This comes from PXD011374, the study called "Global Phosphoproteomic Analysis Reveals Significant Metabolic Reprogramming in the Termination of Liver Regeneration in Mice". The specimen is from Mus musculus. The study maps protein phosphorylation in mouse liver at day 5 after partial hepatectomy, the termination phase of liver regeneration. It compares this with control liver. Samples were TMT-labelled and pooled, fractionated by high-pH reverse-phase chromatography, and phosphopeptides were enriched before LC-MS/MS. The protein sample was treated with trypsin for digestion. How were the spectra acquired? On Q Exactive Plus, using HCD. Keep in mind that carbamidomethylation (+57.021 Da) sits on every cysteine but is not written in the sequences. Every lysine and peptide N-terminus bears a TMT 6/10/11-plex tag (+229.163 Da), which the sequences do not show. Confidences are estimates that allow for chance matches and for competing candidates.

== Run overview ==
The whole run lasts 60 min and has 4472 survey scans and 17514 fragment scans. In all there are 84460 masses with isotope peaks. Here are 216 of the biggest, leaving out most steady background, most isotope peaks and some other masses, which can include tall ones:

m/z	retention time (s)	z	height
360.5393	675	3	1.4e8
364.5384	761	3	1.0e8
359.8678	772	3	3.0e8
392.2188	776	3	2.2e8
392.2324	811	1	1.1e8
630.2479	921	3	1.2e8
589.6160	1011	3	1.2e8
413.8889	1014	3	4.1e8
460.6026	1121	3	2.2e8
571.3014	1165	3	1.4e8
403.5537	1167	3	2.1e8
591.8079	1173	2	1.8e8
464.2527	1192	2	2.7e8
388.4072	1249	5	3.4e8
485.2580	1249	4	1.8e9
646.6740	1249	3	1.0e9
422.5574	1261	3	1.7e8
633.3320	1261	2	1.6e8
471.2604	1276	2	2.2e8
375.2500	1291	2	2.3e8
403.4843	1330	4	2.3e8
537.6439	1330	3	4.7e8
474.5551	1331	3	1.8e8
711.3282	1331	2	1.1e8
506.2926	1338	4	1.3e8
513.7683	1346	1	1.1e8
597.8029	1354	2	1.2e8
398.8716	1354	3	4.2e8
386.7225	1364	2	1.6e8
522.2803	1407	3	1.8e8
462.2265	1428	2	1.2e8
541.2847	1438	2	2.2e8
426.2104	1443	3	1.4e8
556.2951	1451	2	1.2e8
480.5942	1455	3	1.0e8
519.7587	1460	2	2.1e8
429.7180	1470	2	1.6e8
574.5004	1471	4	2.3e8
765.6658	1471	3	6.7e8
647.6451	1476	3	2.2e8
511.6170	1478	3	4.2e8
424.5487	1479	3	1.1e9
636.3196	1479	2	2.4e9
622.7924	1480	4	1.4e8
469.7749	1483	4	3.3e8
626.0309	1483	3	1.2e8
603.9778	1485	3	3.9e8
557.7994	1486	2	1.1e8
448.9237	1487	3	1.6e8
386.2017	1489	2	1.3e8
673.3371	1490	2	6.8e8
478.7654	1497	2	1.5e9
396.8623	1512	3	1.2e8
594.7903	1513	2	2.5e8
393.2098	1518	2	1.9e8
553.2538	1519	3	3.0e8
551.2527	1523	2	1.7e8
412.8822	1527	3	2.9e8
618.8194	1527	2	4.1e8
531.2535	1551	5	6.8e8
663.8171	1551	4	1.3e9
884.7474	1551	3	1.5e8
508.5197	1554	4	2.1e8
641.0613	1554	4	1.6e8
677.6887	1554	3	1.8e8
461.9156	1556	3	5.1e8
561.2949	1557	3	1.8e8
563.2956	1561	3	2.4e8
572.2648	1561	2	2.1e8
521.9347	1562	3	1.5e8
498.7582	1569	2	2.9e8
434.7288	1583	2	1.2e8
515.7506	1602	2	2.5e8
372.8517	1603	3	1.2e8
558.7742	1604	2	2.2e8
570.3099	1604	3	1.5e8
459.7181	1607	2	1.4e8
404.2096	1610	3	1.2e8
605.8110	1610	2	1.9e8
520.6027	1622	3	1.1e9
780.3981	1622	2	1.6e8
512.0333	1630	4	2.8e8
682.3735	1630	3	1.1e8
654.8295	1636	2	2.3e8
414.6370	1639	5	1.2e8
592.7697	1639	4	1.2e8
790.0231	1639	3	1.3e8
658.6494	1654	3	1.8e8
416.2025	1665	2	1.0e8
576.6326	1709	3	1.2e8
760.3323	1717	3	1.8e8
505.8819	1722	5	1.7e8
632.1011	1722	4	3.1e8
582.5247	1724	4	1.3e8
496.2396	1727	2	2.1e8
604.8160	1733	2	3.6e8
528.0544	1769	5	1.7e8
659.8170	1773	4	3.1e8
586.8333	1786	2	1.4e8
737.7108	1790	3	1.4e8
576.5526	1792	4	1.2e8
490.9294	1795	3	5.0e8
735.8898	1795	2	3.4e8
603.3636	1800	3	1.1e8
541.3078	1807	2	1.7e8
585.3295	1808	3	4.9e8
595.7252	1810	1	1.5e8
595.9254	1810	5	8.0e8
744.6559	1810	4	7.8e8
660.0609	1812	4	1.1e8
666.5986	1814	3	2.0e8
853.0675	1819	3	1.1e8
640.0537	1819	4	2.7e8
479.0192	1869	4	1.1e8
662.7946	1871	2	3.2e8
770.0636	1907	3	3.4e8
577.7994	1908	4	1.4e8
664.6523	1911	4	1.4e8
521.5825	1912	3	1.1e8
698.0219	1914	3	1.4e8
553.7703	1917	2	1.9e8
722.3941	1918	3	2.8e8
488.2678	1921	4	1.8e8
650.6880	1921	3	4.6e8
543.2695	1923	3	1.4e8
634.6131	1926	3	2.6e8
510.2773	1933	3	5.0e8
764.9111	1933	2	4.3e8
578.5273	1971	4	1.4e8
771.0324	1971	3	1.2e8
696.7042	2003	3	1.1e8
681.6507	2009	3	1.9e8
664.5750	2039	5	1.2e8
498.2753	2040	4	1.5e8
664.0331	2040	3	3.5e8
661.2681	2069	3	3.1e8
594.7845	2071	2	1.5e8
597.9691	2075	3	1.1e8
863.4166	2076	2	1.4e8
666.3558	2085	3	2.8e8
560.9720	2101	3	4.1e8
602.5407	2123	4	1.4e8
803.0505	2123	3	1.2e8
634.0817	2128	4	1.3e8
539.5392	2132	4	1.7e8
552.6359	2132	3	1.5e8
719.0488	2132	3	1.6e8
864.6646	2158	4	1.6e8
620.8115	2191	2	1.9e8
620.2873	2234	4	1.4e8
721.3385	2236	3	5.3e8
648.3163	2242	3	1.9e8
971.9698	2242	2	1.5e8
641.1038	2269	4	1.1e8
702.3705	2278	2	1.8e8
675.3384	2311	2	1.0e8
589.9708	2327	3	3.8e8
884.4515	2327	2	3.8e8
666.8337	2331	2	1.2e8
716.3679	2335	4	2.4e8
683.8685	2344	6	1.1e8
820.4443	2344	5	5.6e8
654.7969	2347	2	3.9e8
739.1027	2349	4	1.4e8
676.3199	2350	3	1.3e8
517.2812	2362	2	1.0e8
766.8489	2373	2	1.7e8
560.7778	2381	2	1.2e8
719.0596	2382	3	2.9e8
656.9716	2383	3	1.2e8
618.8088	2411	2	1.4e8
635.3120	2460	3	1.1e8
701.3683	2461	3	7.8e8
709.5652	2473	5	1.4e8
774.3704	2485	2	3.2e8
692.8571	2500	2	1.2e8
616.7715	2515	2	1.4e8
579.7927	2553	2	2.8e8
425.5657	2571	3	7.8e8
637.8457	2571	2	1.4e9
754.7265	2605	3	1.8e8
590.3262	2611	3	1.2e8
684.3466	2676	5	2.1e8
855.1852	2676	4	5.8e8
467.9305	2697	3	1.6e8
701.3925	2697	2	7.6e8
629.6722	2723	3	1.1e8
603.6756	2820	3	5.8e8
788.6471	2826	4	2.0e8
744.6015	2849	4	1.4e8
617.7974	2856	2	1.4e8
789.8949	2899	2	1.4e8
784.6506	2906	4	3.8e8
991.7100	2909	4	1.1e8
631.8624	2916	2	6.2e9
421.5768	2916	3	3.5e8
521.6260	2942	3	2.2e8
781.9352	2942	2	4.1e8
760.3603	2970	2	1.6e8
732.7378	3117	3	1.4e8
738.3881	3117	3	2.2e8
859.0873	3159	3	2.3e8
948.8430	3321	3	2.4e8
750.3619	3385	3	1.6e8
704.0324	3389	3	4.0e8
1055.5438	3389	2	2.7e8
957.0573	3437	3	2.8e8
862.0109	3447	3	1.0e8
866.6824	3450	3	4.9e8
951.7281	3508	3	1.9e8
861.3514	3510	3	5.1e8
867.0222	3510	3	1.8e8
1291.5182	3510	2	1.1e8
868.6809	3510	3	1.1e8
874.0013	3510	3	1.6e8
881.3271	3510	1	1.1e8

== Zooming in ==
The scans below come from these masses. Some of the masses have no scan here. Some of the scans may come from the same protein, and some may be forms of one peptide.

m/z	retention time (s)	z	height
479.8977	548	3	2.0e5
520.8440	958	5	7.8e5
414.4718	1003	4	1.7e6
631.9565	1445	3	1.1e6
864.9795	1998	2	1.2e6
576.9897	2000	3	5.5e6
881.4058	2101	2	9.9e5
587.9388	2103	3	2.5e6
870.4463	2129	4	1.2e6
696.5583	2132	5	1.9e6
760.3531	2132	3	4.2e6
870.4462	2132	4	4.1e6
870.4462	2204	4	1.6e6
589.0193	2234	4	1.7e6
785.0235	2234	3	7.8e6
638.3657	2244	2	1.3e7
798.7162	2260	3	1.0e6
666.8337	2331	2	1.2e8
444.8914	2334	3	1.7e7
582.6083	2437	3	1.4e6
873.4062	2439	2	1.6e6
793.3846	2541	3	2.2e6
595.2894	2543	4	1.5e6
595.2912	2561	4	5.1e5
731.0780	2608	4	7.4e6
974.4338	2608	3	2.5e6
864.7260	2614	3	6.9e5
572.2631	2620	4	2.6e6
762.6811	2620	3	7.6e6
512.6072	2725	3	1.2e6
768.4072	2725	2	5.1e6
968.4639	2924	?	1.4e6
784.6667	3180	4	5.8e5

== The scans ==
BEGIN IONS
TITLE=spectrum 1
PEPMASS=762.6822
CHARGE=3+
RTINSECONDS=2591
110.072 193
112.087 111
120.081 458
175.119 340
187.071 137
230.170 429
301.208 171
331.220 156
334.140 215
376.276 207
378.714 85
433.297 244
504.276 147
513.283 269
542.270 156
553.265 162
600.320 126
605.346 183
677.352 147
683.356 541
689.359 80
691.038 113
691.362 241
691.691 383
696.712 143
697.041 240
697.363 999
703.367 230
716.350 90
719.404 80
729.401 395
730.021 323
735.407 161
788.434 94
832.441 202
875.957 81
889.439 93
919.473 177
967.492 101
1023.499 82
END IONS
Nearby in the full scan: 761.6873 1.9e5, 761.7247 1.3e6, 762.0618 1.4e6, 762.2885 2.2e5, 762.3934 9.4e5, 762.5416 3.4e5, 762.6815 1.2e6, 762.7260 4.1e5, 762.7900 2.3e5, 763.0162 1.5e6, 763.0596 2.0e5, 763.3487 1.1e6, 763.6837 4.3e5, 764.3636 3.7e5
Peak assignments:
- 175.12: y1 +R
- 331.22: y2 +R
- 542.27: y8++
- 301.21: b1 +A
- 600.32: b4 +PSD
- 378.71: b5++ +R
- 553.27: b8-H3PO4++
- 730.02: parent-H3PO4+++
- 112.09: imm(R-NH3)
- 230.17: intact tag
Matches:
- APSDRS(ph)LS(ph)PPWEQDRR	90%

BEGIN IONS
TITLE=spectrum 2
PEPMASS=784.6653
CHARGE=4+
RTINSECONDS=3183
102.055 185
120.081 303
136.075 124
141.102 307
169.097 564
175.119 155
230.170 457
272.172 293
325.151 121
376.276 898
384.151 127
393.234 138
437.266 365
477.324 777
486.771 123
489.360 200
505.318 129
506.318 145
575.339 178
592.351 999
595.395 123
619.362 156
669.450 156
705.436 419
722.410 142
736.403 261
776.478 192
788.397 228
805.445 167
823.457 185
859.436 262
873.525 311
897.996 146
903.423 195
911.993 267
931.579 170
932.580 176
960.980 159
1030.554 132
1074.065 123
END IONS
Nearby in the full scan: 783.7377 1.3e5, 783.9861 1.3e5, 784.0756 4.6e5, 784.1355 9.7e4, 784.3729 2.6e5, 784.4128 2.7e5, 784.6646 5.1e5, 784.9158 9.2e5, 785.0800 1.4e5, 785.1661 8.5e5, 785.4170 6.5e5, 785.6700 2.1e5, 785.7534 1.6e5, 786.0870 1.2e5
Peak assignments: none made
Matches: not identified

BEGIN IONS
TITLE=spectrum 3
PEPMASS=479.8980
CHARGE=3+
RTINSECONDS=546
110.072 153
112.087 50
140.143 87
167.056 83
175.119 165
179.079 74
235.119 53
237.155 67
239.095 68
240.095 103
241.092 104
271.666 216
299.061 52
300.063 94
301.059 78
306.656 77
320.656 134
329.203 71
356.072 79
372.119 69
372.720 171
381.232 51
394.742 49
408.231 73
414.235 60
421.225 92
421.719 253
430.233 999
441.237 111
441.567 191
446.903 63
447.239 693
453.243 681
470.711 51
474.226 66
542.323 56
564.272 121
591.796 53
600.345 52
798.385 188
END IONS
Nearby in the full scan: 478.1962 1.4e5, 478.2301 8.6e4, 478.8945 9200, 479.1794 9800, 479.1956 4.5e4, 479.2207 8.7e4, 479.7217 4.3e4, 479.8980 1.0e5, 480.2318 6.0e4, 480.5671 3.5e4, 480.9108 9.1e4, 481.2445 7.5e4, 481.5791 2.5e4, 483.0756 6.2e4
Peak assignments:
- 175.12: y1 +R
- 564.27: y5
- 798.39: y7 +PH
- 237.16: b2++ +SR
- 320.66: b3++ +S(ph)
- 542.32: b3-H3PO4
- 271.67: b3-H3PO4++
- 447.24: parent-H3PO4+++
- 474.23: parent-NH3+++
- 110.07: imm(H)
- 112.09: imm(R-NH3)
Matches:
- SRS(ph)PHSSQSR	85%

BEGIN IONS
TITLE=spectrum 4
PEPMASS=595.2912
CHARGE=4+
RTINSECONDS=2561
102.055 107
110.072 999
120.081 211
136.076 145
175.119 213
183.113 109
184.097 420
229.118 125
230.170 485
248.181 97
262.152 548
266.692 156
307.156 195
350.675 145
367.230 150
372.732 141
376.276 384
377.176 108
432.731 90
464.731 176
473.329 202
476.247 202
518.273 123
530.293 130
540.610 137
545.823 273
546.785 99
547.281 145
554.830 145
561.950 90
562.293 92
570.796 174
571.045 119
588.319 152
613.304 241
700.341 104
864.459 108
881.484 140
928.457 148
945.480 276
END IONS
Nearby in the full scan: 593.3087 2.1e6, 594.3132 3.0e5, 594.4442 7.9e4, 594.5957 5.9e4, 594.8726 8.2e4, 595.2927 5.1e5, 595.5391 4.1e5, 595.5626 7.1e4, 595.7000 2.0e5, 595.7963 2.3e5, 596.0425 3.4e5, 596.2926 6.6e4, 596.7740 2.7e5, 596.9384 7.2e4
Peak assignments:
- 175.12: y1 +R
- 262.15: y2 +S
- 377.18: y3 +D
- 476.25: y4 +V
- 613.30: y5 +H
- 307.16: y5++
- 588.32: b4-H3PO4
- 518.27: b8-H3PO4++
- 570.80: parent-H3PO4++++
- 110.07: imm(H)
- 230.17: intact tag
- 571.05: parent-H3PO4++++ isotope
Matches:
- STST(ph)PNVHMVSTTLHVDSR	35%
- STS(ph)TPNVHMVSTTLHVDSR	20%
- S(ph)TSTPNVHMVSTTLHVDSR	15%
- ST(ph)STPNVHMVSTTLHVDSR	10%

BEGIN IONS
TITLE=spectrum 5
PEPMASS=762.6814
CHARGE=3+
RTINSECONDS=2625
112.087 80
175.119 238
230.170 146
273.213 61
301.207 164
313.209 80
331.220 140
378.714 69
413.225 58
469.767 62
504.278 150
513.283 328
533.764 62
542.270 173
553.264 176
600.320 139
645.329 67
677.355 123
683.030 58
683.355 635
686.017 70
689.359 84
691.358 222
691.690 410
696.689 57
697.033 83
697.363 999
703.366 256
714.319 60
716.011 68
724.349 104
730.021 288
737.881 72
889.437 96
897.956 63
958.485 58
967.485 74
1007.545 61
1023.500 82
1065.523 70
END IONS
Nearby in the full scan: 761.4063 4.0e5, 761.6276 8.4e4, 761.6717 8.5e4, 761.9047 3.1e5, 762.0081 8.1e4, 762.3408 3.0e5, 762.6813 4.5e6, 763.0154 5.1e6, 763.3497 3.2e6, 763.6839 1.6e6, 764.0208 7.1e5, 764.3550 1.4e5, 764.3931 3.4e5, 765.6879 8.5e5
The same precursor as scan 1. The peaks in common include scan 1's b1, b4, b5++, y1, y2 and y8++.
Peak assignments:
- 175.12: y1 +R
- 331.22: y2 +R
- 542.27: y8++
- 301.21: b1 +A
- 600.32: b4 +PSD
- 378.71: b5++ +R
- 313.21: y2-H2O
- 1065.52: y8-H2O
- 413.23: b6-H3PO4++
- 469.77: b7-H3PO4++
- 553.26: b8-H3PO4++
- 273.21: a1
- 730.02: parent-H3PO4+++
- 112.09: imm(R-NH3)
- 230.17: intact tag
Matches:
- APSDRS(ph)LS(ph)PPWEQDRR	99%

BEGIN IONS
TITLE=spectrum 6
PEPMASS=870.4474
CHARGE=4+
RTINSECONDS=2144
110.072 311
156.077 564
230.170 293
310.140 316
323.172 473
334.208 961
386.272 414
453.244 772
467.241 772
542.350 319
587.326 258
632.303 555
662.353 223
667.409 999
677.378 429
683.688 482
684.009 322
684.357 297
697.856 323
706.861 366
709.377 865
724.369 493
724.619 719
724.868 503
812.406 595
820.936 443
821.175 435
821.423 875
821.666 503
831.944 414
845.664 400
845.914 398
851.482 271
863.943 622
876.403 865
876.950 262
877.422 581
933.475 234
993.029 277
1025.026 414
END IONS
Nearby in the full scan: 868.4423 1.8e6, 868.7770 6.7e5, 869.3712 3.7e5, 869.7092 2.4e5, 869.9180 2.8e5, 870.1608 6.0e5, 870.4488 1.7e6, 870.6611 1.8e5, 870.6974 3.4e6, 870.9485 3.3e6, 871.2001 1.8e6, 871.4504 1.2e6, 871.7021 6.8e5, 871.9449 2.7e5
Peak assignments:
- 156.08: y1 +H
- 876.40: y8
- 709.38: y11++ +PSK
- 863.94: y14++ +PPD
- 1025.03: y17++ +PPQ
- 683.69: y17+++
- 386.27: b1 +R
- 933.48: b6
- 467.24: b6++
- 876.95: b14++
- 812.41: y8-CH4SO
- 677.38: y11-CH4SO++
- 831.94: y14-CH4SO++
- 993.03: y17-CH4SO++
- 667.41: b4-H3PO4
- 334.21: b4-H3PO4++
- 706.86: b11-H2O++
- 310.14: int PPD
- 323.17: int PPQ
- 542.35: int PSK
- 632.30: int PPQPPD
- 851.48: int PPDPSK
- 110.07: imm(H)
- 230.17: intact tag
Matches:
- RPTT(ph)PAPTPTTPPQPPDPSKPPPGPM(ox)QH	80%
- RPT(ph)TPAPTPTTPPQPPDPSKPPPGPM(ox)QH	10%

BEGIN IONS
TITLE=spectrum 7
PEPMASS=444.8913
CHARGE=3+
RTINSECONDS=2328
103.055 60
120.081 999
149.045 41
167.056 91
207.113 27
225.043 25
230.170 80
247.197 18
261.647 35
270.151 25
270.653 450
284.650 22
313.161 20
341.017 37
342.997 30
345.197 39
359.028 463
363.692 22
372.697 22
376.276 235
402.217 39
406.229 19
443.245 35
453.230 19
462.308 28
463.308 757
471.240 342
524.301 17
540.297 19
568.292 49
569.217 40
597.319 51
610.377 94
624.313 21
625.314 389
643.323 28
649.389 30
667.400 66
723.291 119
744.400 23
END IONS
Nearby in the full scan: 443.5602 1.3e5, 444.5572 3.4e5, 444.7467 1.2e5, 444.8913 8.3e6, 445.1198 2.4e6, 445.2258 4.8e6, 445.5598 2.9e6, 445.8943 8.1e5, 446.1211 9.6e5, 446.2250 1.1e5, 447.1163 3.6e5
Peak assignments:
- 376.28: y1 +K
- 463.31: y2 +S
- 610.38: y3 +F
- 667.40: y4 +G
- 345.20: b1 +D
- 402.22: b2 +G
- 569.22: b3 +S(ph)
- 723.29: b5 +PG
- 649.39: y4-H2O
- 471.24: b3-H3PO4
- 568.29: b4-H3PO4
- 625.31: b5-H3PO4
- 120.08: imm(F)
- 230.17: intact tag
Matches:
- DGS(ph)PGFSK	99%

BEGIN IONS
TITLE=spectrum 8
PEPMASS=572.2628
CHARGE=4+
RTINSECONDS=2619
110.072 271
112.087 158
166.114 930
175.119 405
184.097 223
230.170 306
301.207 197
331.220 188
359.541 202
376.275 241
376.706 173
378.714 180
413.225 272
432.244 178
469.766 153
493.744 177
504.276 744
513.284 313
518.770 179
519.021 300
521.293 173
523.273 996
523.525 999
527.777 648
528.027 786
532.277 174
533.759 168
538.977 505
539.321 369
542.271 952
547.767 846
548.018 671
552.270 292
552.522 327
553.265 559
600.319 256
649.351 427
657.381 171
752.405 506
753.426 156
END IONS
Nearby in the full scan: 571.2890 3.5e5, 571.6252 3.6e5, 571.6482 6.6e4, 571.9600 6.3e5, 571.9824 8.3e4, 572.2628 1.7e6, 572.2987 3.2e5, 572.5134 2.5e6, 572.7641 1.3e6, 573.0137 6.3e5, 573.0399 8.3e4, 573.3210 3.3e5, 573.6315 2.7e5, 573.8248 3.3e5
The same neutral mass as scan 5, at another charge and at about the same time. The peaks in common include scan 5's b1, b4, b5++, y1, y2 and y8++.
Peak assignments:
- 175.12: y1 +R
- 331.22: y2 +R
- 166.11: y2++
- 493.74: y7++
- 542.27: y8++ +P
- 301.21: b1 +A
- 600.32: b4 +PSD
- 378.71: b5++ +R
- 533.76: y8-NH3++
- 413.23: b6-H3PO4++
- 469.77: b7-H3PO4++
- 553.27: b8-H3PO4++
- 547.77: parent-H3PO4++++
- 112.09: imm(R-NH3)
- 230.17: intact tag
- 548.02: parent-H3PO4++++ isotope
Matches:
- APSDRS(ph)LS(ph)PPWEQDRR	99%

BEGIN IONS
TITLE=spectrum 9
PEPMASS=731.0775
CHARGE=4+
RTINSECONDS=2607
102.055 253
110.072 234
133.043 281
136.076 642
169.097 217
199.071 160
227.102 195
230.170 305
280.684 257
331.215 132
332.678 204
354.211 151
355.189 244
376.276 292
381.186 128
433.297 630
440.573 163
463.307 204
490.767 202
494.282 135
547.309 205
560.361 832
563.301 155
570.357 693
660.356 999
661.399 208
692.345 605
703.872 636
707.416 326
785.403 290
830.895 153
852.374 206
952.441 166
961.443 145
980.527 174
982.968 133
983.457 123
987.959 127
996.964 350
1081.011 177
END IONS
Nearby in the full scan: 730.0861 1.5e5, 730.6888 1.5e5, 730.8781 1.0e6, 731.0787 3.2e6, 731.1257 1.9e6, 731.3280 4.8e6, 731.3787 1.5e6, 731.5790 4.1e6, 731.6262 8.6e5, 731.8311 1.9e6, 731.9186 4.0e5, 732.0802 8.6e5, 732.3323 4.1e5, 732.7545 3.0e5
Peak assignments:
- 376.28: y1 +K
- 433.30: y2 +G
- 570.36: y3 +H
- 707.42: y4 +H
- 354.21: y4++
- 980.53: y6 +SW
- 490.77: y6++
- 547.31: y7++ +I
- 660.36: y9++ +PE
- 440.57: y9+++
- 703.87: y10++ +S
- 785.40: y11++ +Y
- 331.22: b1 +T
- 494.28: b2 +Y
- 563.30: b3-H3PO4
- 692.35: b4-H3PO4
- 852.37: b5-H3PO4
- 227.10: int PE
- 102.06: imm(E)
- 110.07: imm(H)
- 133.04: imm(C(cam))
- 136.08: imm(Y)
- 230.17: intact tag
Matches:
- TYS(ph)ECEDGTYSPEISWHHGK	99%

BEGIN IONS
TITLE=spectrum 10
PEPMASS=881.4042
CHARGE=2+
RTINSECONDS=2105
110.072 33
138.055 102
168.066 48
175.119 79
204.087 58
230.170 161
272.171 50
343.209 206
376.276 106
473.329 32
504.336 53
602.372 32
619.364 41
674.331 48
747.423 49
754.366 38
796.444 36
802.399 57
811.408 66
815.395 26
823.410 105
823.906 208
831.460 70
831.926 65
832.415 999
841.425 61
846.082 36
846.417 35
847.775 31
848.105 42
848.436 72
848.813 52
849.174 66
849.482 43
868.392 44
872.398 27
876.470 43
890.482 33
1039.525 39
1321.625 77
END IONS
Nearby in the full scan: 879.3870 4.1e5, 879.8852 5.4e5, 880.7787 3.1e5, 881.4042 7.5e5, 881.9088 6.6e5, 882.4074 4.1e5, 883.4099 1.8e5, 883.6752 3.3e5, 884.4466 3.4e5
Peak assignments:
- 175.12: y1 +R
- 272.17: y2 +P
- 343.21: y3 +A
- 868.39: b6
- 796.44: y7-H3PO4
- 1321.63: b10-H3PO4
- 832.42: parent-H3PO4++
- 872.40: parent-H2O++
- 230.17: intact tag
Matches:
- GESSYDRLS(ph)DAPR	90%

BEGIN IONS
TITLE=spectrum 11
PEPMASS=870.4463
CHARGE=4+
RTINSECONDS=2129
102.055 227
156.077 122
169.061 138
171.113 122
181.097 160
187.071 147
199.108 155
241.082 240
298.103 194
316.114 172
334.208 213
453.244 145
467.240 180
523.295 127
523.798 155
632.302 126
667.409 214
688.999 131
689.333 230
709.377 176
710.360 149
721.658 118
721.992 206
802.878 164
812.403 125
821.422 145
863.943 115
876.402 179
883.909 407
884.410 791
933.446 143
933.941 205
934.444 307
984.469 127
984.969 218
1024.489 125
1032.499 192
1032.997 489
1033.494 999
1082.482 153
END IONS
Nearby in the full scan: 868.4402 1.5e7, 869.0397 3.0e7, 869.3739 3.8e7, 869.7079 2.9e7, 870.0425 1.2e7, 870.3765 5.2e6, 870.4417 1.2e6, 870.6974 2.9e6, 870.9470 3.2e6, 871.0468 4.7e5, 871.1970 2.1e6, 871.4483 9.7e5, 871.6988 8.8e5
Peak assignments:
- 156.08: y1 +H
- 876.40: y8
- 709.38: y11++ +PSK
- 863.94: y14++ +PPD
- 467.24: b6++
- 812.40: y8-CH4SO
- 667.41: b4-H3PO4
- 334.21: b4-H3PO4++
Matches:
- RPTT(ph)PAPTPTTPPQPPDPSKPPPGPM(ox)QH	55%
- RPT(ph)TPAPTPTTPPQPPDPSKPPPGPM(ox)QH	5%

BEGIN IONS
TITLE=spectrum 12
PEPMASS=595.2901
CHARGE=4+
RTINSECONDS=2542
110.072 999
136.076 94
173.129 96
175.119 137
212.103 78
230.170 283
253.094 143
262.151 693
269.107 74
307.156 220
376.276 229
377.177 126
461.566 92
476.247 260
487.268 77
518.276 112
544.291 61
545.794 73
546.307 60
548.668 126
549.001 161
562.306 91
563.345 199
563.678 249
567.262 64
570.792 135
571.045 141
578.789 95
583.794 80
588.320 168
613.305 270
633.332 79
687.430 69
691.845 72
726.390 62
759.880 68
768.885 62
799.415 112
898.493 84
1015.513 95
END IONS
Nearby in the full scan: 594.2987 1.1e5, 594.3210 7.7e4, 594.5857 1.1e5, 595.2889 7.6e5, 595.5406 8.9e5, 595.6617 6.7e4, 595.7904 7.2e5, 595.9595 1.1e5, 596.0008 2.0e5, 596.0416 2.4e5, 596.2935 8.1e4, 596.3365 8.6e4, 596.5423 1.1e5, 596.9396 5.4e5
Peak assignments:
- 175.12: y1 +R
- 262.15: y2 +S
- 377.18: y3 +D
- 476.25: y4 +V
- 613.31: y5 +H
- 307.16: y5++
- 726.39: y6 +L
- 1015.51: y9 +STT
- 691.85: y12++ +HMV
- 461.57: y12+++
- 567.26: b8++
- 487.27: b3-H3PO4
- 588.32: b4-H3PO4
- 799.42: b6-H3PO4
- 518.28: b8-H3PO4++
- 583.79: b9-H3PO4++
- 633.33: b10-H3PO4++
- 570.79: parent-H3PO4++++
- 212.10: int PN
- 269.11: int HM
- 110.07: imm(H)
- 230.17: intact tag
- 571.05: parent-H3PO4++++ isotope
Matches:
- S(ph)TSTPNVHMVSTTLHVDSR	40%
- STS(ph)TPNVHMVSTTLHVDSR	25%
- STST(ph)PNVHMVSTTLHVDSR	20%
- ST(ph)STPNVHMVSTTLHVDSR	10%

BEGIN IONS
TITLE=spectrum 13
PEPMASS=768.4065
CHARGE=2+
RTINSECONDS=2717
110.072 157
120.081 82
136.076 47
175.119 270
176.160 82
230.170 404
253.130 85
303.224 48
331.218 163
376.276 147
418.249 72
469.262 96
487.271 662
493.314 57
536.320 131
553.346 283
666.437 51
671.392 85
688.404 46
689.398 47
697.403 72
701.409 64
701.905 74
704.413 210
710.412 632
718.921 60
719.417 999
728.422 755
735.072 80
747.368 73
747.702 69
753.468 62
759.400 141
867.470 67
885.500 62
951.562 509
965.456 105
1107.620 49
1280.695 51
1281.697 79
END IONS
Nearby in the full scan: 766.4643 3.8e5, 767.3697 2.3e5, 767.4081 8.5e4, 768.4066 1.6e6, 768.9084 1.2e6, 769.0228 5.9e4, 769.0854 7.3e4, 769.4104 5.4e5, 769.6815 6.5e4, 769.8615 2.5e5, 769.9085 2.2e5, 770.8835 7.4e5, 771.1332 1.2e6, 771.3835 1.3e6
Peak assignments:
- 175.12: y1 +R
- 553.35: y5
- 666.44: y6 +L
- 753.47: y7 +S
- 951.56: y9 +PT
- 331.22: b1 +T
- 418.25: b2 +S
- 536.32: y5-NH3
- 1107.62: y11-H3PO4
- 487.27: b3-H3PO4
- 965.46: b7-H2O
- 303.22: a1
- 719.42: parent-H3PO4++
- 759.40: parent-H2O++
- 230.17: intact tag
Matches:
- TSS(ph)PTSLPPLAR	98%

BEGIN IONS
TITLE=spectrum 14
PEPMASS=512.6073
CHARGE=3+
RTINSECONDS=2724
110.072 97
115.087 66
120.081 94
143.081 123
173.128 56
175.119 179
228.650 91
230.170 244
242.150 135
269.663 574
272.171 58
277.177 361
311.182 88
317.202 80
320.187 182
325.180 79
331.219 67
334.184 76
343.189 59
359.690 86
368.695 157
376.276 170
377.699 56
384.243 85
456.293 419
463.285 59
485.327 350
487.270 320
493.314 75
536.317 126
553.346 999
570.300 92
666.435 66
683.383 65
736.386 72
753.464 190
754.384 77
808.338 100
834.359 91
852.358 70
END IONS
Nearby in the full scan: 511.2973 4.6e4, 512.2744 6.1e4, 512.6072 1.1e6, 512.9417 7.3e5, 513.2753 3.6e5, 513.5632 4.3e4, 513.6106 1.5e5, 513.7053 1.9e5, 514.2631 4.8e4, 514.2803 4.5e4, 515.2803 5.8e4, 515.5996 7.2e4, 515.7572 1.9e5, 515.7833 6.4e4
Same neutral mass as scan 13, in a different charge state and at about the same time. The peaks in common include scan 13's b1, y1, y5, y6 and y7.
Peak assignments:
- 175.12: y1 +R
- 456.29: y4 +PLA
- 228.65: y4++
- 553.35: y5 +P
- 277.18: y5++
- 666.44: y6 +L
- 753.46: y7 +S
- 331.22: b1 +T
- 536.32: y5-NH3
- 487.27: b3-H3PO4
- 230.17: intact tag
Matches:
- TSS(ph)PTSLPPLAR	70%
- TS(ph)SPTSLPPLAR	25%

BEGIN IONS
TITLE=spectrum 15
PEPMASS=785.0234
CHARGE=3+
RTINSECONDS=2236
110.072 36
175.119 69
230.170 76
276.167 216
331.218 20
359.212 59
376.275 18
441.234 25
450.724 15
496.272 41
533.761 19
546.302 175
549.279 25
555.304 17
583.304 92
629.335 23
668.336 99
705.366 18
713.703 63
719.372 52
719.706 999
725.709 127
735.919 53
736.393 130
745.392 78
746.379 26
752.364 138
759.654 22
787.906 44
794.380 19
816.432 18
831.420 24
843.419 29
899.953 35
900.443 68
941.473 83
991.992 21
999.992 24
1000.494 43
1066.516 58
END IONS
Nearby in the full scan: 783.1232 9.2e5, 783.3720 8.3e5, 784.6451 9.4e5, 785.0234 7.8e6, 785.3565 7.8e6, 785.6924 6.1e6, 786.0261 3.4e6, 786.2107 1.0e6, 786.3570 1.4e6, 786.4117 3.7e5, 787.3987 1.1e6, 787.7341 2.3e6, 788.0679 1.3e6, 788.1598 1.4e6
Peak assignments:
- 175.12: y1 +R
- 276.17: y2 +T
- 359.21: b1 +E
- 496.27: b2 +H
- 583.30: b3 +S
- 843.42: b5 +PY
- 900.44: b6 +G
- 450.72: b6++
- 794.38: b12++
- 668.34: y6-H3PO4
- 441.23: y8-H3PO4++
- 546.30: y10-H3PO4++
- 1066.52: b8-H3PO4
- 533.76: b8-H3PO4++
- 745.39: b12-H3PO4++
- 331.22: a1
- 555.30: a3
- 752.36: parent-H3PO4+++
- 110.07: imm(H)
- 230.17: intact tag
Matches:
- EHSPYGPS(ph)PLGRPPS(ph)ETR	95%

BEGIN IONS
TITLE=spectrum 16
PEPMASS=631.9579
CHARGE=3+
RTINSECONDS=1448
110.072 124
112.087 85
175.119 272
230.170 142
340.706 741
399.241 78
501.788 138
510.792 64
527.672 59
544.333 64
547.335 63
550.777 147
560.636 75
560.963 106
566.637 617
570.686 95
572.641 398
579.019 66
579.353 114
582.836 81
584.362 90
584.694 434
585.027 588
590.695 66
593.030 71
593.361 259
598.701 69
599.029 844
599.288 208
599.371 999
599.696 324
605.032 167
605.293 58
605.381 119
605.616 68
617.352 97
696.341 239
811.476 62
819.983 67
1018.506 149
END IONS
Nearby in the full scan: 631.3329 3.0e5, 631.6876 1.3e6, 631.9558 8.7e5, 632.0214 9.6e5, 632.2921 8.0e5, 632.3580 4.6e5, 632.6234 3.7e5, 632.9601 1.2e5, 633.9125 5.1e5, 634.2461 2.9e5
Peak assignments:
- 175.12: y1 +R
- 599.29: y5
- 696.34: y6 +P
- 1018.51: y10-H3PO4
- 593.36: b3-H2O
- 340.71: b4-H3PO4++
- 550.78: b8-H3PO4++
- 110.07: imm(H)
- 112.09: imm(R-NH3)
- 230.17: intact tag
Matches:
- RPQS(ph)PGVS(ph)PAHSER	90%

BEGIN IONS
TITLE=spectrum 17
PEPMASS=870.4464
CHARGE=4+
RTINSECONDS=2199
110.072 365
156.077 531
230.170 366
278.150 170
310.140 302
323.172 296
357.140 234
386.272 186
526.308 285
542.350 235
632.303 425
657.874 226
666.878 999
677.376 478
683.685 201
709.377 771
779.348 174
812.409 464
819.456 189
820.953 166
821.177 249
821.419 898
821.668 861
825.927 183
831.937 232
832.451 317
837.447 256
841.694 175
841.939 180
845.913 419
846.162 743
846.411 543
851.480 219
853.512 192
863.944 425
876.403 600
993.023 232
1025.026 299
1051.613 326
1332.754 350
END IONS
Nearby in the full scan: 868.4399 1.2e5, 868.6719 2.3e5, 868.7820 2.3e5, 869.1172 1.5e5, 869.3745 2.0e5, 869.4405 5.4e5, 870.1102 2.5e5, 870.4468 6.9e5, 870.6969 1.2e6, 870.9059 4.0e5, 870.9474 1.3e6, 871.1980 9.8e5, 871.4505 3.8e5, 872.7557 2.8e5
Peak assignments:
- 156.08: y1 +H
- 779.35: y7
- 876.40: y8 +P
- 709.38: y11++ +PSK
- 863.94: y14++ +PPD
- 1025.03: y17++ +PPQ
- 683.69: y17+++
- 386.27: b1 +R
- 853.51: b6
- 1051.61: b8 +PT
- 526.31: b8++
- 812.41: y8-CH4SO
- 677.38: y11-CH4SO++
- 993.02: y17-CH4SO++
- 1332.75: b11-H3PO4
- 666.88: b11-H3PO4++
- 310.14: int PPD
- 323.17: int PPQ
- 542.35: int PSK
- 632.30: int PPQPPD
- 851.48: int PPDPSK
- 110.07: imm(H)
- 230.17: intact tag
Matches:
- RPTTPAPTPTT(ph)PPQPPDPSKPPPGPM(ox)QH	80%
- RPTTPAPTPT(ph)TPPQPPDPSKPPPGPM(ox)QH	10%

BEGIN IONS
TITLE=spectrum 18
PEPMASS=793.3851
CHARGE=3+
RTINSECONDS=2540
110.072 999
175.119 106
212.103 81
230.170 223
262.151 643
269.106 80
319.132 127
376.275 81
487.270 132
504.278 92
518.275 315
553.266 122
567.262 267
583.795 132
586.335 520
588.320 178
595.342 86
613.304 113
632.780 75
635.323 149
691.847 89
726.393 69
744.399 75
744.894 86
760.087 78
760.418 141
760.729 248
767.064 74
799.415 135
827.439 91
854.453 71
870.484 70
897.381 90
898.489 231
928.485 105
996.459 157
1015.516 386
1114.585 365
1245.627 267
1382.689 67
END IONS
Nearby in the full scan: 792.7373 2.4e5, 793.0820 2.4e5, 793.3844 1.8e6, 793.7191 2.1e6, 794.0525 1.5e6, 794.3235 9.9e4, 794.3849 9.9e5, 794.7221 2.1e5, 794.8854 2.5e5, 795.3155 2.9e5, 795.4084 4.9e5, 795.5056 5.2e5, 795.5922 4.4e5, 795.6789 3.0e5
Peak assignments:
- 175.12: y1 +R
- 262.15: y2 +S
- 613.30: y5 +HVD
- 726.39: y6 +L
- 827.44: y7 +T
- 928.49: y8 +T
- 1015.52: y9 +S
- 1114.59: y10 +V
- 1245.63: y11 +M
- 1382.69: y12 +H
- 691.85: y12++
- 996.46: b7
- 567.26: b8++ +H
- 632.78: b9++ +M
- 487.27: b3-H3PO4
- 588.32: b4-H3PO4
- 799.42: b6-H3PO4
- 898.49: b7-H3PO4
- 518.28: b8-H3PO4++
- 583.80: b9-H3PO4++
- 760.73: parent-H3PO4+++
- 212.10: int PN
- 269.11: int HM
- 110.07: imm(H)
- 230.17: intact tag
Matches:
- S(ph)TSTPNVHMVSTTLHVDSR	40%
- STS(ph)TPNVHMVSTTLHVDSR	30%
- STST(ph)PNVHMVSTTLHVDSR	20%
- ST(ph)STPNVHMVSTTLHVDSR	10%

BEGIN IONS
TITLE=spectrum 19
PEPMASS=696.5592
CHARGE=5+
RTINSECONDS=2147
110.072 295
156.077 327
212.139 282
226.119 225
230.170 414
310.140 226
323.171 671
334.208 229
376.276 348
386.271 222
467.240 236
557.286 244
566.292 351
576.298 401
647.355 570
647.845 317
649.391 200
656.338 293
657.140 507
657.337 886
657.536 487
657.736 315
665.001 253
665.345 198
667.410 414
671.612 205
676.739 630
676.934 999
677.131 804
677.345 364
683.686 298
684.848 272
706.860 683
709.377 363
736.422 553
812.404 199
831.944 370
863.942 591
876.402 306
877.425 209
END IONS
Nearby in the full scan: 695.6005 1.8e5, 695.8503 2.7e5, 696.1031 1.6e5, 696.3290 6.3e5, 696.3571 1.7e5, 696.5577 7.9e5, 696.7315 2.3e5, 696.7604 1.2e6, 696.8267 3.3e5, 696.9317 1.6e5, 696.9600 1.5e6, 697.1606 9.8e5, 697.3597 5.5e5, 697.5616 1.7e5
Peak assignments:
- 156.08: y1 +H
- 876.40: y8
- 709.38: y11++ +PSK
- 863.94: y14++ +PPD
- 576.30: y14+++
- 683.69: y17+++ +PPQ
- 386.27: b1 +R
- 467.24: b6++
- 566.29: b8++ +PT
- 665.35: b10++ +PT
- 812.40: y8-CH4SO
- 831.94: y14-CH4SO++
- 667.41: b4-H3PO4
- 334.21: b4-H3PO4++
- 557.29: b8-H2O++
- 656.34: b10-H2O++
- 706.86: b11-H2O++
- 310.14: int PPD
- 323.17: int PPQ
- 110.07: imm(H)
- 230.17: intact tag
Matches:
- RPTT(ph)PAPTPTTPPQPPDPSKPPPGPM(ox)QH	75%
- RPT(ph)TPAPTPTTPPQPPDPSKPPPGPM(ox)QH	10%

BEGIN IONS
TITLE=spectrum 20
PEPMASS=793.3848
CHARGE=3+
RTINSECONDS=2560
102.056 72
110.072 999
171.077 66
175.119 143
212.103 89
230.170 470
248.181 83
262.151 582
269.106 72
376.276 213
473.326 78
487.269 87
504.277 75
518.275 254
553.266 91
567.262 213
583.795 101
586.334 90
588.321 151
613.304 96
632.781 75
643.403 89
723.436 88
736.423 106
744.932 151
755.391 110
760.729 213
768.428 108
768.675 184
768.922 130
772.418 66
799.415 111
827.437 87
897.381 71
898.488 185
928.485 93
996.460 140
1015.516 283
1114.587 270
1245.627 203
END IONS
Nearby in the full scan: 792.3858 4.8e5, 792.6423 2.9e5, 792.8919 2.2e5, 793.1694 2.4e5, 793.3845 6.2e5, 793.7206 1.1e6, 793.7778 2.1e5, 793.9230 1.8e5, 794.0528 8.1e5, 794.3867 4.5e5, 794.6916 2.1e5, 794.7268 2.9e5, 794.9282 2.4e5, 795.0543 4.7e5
Peak assignments:
- 175.12: y1 +R
- 262.15: y2 +S
- 613.30: y5 +HVD
- 827.44: y7 +TL
- 928.49: y8 +T
- 1015.52: y9 +S
- 1114.59: y10 +V
- 1245.63: y11 +M
- 996.46: b7
- 567.26: b8++ +H
- 632.78: b9++ +M
- 487.27: b3-H3PO4
- 588.32: b4-H3PO4
- 799.42: b6-H3PO4
- 898.49: b7-H3PO4
- 518.28: b8-H3PO4++
- 583.80: b9-H3PO4++
- 760.73: parent-H3PO4+++
- 212.10: int PN
- 269.11: int HM
- 110.07: imm(H)
- 230.17: intact tag
Matches:
- S(ph)TSTPNVHMVSTTLHVDSR	40%
- STS(ph)TPNVHMVSTTLHVDSR	25%
- STST(ph)PNVHMVSTTLHVDSR	20%
- ST(ph)STPNVHMVSTTLHVDSR	10%

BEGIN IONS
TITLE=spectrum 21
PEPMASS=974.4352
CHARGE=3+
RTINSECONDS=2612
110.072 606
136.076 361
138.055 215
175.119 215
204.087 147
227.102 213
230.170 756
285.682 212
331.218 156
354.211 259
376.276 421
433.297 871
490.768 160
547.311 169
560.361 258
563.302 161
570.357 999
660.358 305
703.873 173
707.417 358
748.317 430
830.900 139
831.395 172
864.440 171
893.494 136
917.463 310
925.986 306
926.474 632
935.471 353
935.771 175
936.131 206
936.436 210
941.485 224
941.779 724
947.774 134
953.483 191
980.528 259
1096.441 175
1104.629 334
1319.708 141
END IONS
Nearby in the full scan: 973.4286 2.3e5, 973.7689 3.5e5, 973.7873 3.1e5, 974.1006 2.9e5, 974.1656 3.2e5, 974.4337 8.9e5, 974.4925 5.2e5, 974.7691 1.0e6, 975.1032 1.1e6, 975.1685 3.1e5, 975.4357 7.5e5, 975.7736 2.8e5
Same neutral mass as scan 9, in a different charge state and at about the same time. Shared peaks include that scan's y3, y4, y4++, y6, y6++, y7++, y9++ and y10++.
Peak assignments:
- 376.28: y1 +K
- 433.30: y2 +G
- 570.36: y3 +H
- 285.68: y3++
- 707.42: y4 +H
- 354.21: y4++
- 893.49: y5 +W
- 980.53: y6 +S
- 490.77: y6++
- 547.31: y7++ +I
- 1319.71: y9 +PE
- 660.36: y9++
- 703.87: y10++ +S
- 864.44: y13++ +GTY
- 331.22: b1 +T
- 563.30: b3-H3PO4
- 1096.44: b7-H3PO4
- 941.78: parent-H3PO4+++
- 227.10: int PE
- 110.07: imm(H)
- 136.08: imm(Y)
- 230.17: intact tag
Matches:
- TYS(ph)ECEDGTYSPEISWHHGK	98%

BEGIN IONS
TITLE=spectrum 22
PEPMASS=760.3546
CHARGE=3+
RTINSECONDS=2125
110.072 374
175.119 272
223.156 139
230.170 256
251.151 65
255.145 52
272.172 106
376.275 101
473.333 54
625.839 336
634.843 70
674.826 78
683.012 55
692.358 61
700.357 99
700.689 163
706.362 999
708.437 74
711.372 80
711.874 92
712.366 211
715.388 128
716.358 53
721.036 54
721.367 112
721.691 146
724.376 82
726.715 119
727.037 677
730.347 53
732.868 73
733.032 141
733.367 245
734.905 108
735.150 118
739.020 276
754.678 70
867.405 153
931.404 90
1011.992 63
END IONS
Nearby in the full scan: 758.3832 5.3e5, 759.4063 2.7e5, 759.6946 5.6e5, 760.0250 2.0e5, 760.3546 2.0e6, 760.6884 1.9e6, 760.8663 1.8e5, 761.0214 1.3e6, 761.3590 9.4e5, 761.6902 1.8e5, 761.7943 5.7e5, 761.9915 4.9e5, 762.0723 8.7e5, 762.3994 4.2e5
Peak assignments:
- 175.12: y1 +R
- 931.40: y7
- 674.83: b10++
- 730.35: y6-CH4SO
- 867.41: y7-CH4SO
- 625.84: b10-H3PO4++
- 739.02: parent-CH4SO+++
- 754.68: parent-NH3+++
- 110.07: imm(H)
- 230.17: intact tag
Matches:
- GS(ph)RGPENLLDHQM(ox)NTER	60%

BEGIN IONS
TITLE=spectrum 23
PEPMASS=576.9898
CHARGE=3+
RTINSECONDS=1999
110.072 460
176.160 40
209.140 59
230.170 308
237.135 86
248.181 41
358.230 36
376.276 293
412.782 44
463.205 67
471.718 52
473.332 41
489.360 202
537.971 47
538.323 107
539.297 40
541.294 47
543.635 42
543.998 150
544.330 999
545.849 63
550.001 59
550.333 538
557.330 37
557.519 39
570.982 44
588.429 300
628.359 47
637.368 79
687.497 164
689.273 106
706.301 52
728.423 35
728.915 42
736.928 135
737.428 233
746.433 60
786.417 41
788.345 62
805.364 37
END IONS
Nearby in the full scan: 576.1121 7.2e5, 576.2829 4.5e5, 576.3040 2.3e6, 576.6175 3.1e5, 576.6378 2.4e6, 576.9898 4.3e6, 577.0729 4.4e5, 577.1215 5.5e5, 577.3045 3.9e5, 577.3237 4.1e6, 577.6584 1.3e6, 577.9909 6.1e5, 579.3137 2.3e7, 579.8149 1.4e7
Peak assignments:
- 376.28: y1 +K
- 545.85: y5++
- 358.23: b1 +Q
- 637.37: y7-H3PO4++
- 541.29: b3-H3PO4
- 628.36: b7-H3PO4++
- 544.33: parent-H3PO4+++
- 570.98: parent-H2O+++
- 230.17: intact tag
Matches:
- QNS(ph)EKLDK	90%

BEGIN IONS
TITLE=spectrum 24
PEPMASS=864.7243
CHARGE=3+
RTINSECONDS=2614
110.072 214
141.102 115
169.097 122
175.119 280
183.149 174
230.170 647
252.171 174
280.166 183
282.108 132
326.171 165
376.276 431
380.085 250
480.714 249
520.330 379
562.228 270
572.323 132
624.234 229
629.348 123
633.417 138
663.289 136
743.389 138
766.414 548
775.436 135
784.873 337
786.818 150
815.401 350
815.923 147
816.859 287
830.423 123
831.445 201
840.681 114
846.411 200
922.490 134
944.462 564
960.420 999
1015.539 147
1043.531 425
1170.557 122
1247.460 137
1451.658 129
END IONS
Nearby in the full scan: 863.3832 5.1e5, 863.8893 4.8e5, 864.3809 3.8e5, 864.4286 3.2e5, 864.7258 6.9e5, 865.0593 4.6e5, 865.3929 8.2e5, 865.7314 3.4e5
Peak assignments:
- 175.12: y1 +R
- 663.29: y6
- 960.42: y9 +PAE
- 480.71: y9++
- 1170.56: y11 +PI
- 572.32: b3 +DNL
- 629.35: b4 +G
- 743.39: b5 +N
- 830.42: b6 +S
- 944.46: b7 +N
- 1043.53: b8 +V
- 1451.66: y14-H3PO4
- 1015.54: a8
- 380.09: int PDS(ph)
- 230.17: intact tag
Matches:
- DNLGNSNVPDS(ph)PIPAECEAAGR	90%

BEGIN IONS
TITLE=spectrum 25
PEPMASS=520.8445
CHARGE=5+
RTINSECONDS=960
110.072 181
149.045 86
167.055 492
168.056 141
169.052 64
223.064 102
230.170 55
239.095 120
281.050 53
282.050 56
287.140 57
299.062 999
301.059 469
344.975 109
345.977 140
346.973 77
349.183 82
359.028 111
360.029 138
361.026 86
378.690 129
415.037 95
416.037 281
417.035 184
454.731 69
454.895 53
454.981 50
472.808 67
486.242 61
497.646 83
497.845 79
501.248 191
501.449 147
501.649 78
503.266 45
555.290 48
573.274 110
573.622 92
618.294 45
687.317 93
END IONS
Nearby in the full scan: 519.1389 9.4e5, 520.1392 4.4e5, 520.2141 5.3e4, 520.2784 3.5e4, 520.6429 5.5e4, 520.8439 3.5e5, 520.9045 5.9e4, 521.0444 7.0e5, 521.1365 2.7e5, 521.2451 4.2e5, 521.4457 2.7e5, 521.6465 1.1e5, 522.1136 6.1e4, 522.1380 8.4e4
Peak assignments:
- 349.18: y3 +SSR
- 486.24: y4 +H
- 573.27: y5 +S
- 287.14: y5++
- 573.62: y13+++
- 503.27: b3 +GSE
- 618.29: b4 +D
- 687.32: b5-H3PO4
- 501.25: parent-H3PO4^5
- 110.07: imm(H)
- 230.17: intact tag
- 501.45: parent-H3PO4^5 isotope
- 501.65: parent-H3PO4^5 2nd isotope
Matches:
- GSEDS(ph)PPKHSSNHESHSSR	75%
- GSEDSPPKHSS(ph)NHESHSSR	5%
- GSEDSPPKHS(ph)SNHESHSSR	5%

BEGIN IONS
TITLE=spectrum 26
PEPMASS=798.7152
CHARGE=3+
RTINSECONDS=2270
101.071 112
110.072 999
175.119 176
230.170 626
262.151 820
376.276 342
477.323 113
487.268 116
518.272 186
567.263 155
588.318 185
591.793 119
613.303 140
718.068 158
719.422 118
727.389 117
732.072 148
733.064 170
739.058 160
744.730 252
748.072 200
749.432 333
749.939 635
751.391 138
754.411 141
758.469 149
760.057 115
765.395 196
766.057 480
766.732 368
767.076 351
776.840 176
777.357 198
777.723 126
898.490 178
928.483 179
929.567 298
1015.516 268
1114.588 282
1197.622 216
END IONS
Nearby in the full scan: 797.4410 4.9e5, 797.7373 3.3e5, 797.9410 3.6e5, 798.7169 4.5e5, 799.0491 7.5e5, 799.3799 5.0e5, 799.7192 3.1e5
Peak assignments:
- 175.12: y1 +R
- 262.15: y2 +S
- 613.30: y5 +HVD
- 928.48: y8 +TTL
- 1015.52: y9 +S
- 1114.59: y10 +V
- 567.26: b8++
- 1197.62: y11-CH4SO
- 487.27: b3-H3PO4
- 588.32: b4-H3PO4
- 898.49: b7-H3PO4
- 518.27: b8-H3PO4++
- 591.79: b9-H3PO4++
- 766.06: parent-H3PO4+++
- 110.07: imm(H)
- 230.17: intact tag
Matches:
- S(ph)TSTPNVHM(ox)VSTTLHVDSR	40%
- STS(ph)TPNVHM(ox)VSTTLHVDSR	25%
- STST(ph)PNVHM(ox)VSTTLHVDSR	20%
- ST(ph)STPNVHM(ox)VSTTLHVDSR	10%

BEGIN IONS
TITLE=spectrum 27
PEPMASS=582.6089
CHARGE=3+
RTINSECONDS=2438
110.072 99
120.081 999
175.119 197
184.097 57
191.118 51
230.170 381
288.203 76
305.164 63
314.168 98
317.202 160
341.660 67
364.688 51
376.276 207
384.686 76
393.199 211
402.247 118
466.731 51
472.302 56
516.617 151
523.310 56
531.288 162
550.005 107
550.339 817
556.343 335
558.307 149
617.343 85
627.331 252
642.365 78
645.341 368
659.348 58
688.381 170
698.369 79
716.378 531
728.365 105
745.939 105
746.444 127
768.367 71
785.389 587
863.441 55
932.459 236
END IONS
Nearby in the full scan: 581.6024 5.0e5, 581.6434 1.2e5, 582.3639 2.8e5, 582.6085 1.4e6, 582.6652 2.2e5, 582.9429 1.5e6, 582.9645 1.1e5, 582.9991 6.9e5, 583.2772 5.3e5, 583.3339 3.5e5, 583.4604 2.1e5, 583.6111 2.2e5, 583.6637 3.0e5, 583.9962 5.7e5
Peak assignments:
- 175.12: y1 +R
- 288.20: y2 +L
- 402.25: y3 +N
- 531.29: y4 +E
- 659.35: y5 +Q
- 317.20: b1 +S
- 558.31: b4 +PSG
- 645.34: b5 +S
- 716.38: b6 +A
- 863.44: b7 +F
- 728.37: y6-H3PO4
- 364.69: y6-H3PO4++
- 785.39: y7-H3PO4
- 393.20: y7-H3PO4++
- 932.46: y8-H3PO4
- 466.73: y8-H3PO4++
- 627.33: b5-H2O
- 698.37: b6-H2O
- 617.34: a5
- 688.38: a6
- 120.08: imm(F)
- 230.17: intact tag
Matches:
- SPSGSAFGS(ph)QENLR	99%

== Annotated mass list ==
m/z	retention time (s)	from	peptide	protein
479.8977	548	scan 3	SRS(ph)PHSSQSR	Spen
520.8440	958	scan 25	GSEDS(ph)PPKHSSNHESHSSR (site uncertain)	Ptdss1
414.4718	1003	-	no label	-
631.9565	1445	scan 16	RPQS(ph)PGVS(ph)PAHSER	Spen
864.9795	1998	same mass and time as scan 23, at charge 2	QNS(ph)EKLDK	Dock7
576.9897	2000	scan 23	QNS(ph)EKLDK	Dock7
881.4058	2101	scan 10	GESSYDRLS(ph)DAPR	Mia2
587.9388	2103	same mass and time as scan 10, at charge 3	GESSYDRLS(ph)DAPR	Mia2
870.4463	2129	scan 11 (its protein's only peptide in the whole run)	RPTT(ph)PAPTPTTPPQPPDPSKPPPGPM(ox)QH (uncertain)	Ppp1r11, if the peptide is right (rests on one peptide)
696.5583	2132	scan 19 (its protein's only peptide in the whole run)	RPTT(ph)PAPTPTTPPQPPDPSKPPPGPM(ox)QH (site uncertain)	Ppp1r11 (rests on one peptide)
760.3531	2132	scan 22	GS(ph)RGPENLLDHQM(ox)NTER (uncertain)	Mia2, if the peptide is right
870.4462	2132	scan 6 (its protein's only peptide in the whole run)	RPTT(ph)PAPTPTTPPQPPDPSKPPPGPM(ox)QH (site uncertain)	Ppp1r11 (rests on one peptide)
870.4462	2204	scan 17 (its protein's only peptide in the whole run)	RPTTPAPTPTT(ph)PPQPPDPSKPPPGPM(ox)QH (site uncertain)	Ppp1r11 (rests on one peptide)
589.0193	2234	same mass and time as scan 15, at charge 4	EHSPYGPS(ph)PLGRPPS(ph)ETR	Mia2
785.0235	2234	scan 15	EHSPYGPS(ph)PLGRPPS(ph)ETR	Mia2
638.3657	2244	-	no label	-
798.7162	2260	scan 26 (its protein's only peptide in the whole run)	S(ph)TSTPNVHM(ox)VSTTLHVDSR (site uncertain)	Raf1 (rests on one peptide)
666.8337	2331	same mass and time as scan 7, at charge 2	DGS(ph)PGFSK	Gnmt
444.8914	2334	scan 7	DGS(ph)PGFSK	Gnmt
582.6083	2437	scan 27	SPSGSAFGS(ph)QENLR	Dock7
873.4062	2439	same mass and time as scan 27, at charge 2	SPSGSAFGS(ph)QENLR	Dock7
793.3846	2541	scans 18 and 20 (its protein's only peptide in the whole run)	S(ph)TSTPNVHMVSTTLHVDSR (site uncertain)	Raf1 (rests on one peptide)
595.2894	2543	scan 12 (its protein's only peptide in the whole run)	S(ph)TSTPNVHMVSTTLHVDSR (site uncertain)	Raf1 (rests on one peptide)
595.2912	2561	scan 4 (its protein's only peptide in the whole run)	STST(ph)PNVHMVSTTLHVDSR (site uncertain)	Raf1 (rests on one peptide)
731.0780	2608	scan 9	TYS(ph)ECEDGTYSPEISWHHGK	Ptdss1
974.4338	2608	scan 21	TYS(ph)ECEDGTYSPEISWHHGK	Ptdss1
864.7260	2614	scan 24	DNLGNSNVPDS(ph)PIPAECEAAGR	Mia2
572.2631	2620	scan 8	APSDRS(ph)LS(ph)PPWEQDRR	Mia2
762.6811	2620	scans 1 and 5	APSDRS(ph)LS(ph)PPWEQDRR	Mia2
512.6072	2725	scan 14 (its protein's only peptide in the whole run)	TSS(ph)PTSLPPLAR (site uncertain)	Eif4g3 (rests on one peptide)
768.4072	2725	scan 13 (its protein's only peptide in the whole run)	TSS(ph)PTSLPPLAR	Eif4g3 (rests on one peptide)
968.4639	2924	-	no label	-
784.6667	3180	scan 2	no label	-

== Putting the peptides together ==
- Scans 1, 5, 8, 10, 15 and 24: 4 peptides of Melanoma inhibitory activity protein 2 (Mia2, Q91ZV0). These scans cover residues 1110-1127, 1170-1198 and 1261-1282 of its 1396 residues. Scan 22 may belong here too.
- Scans 3 and 16: 2 peptides of Msx2-interacting protein (Spen, Q62504). These scans cover residues 242-251 and 755-768 of its 3644 residues.
- Scans 9, 21 and 25: 2 peptides of Phosphatidylserine synthase 1 (Ptdss1, Q99LH2). These scans cover residues 415-434 and 438-456 of its 473 residues.
- Scans 23 and 27: 2 peptides of Dedicator of cytokinesis protein 7 (Dock7, Q8R1A4). These scans cover residues 1420-1433 and 1443-1450 of its 2130 residues.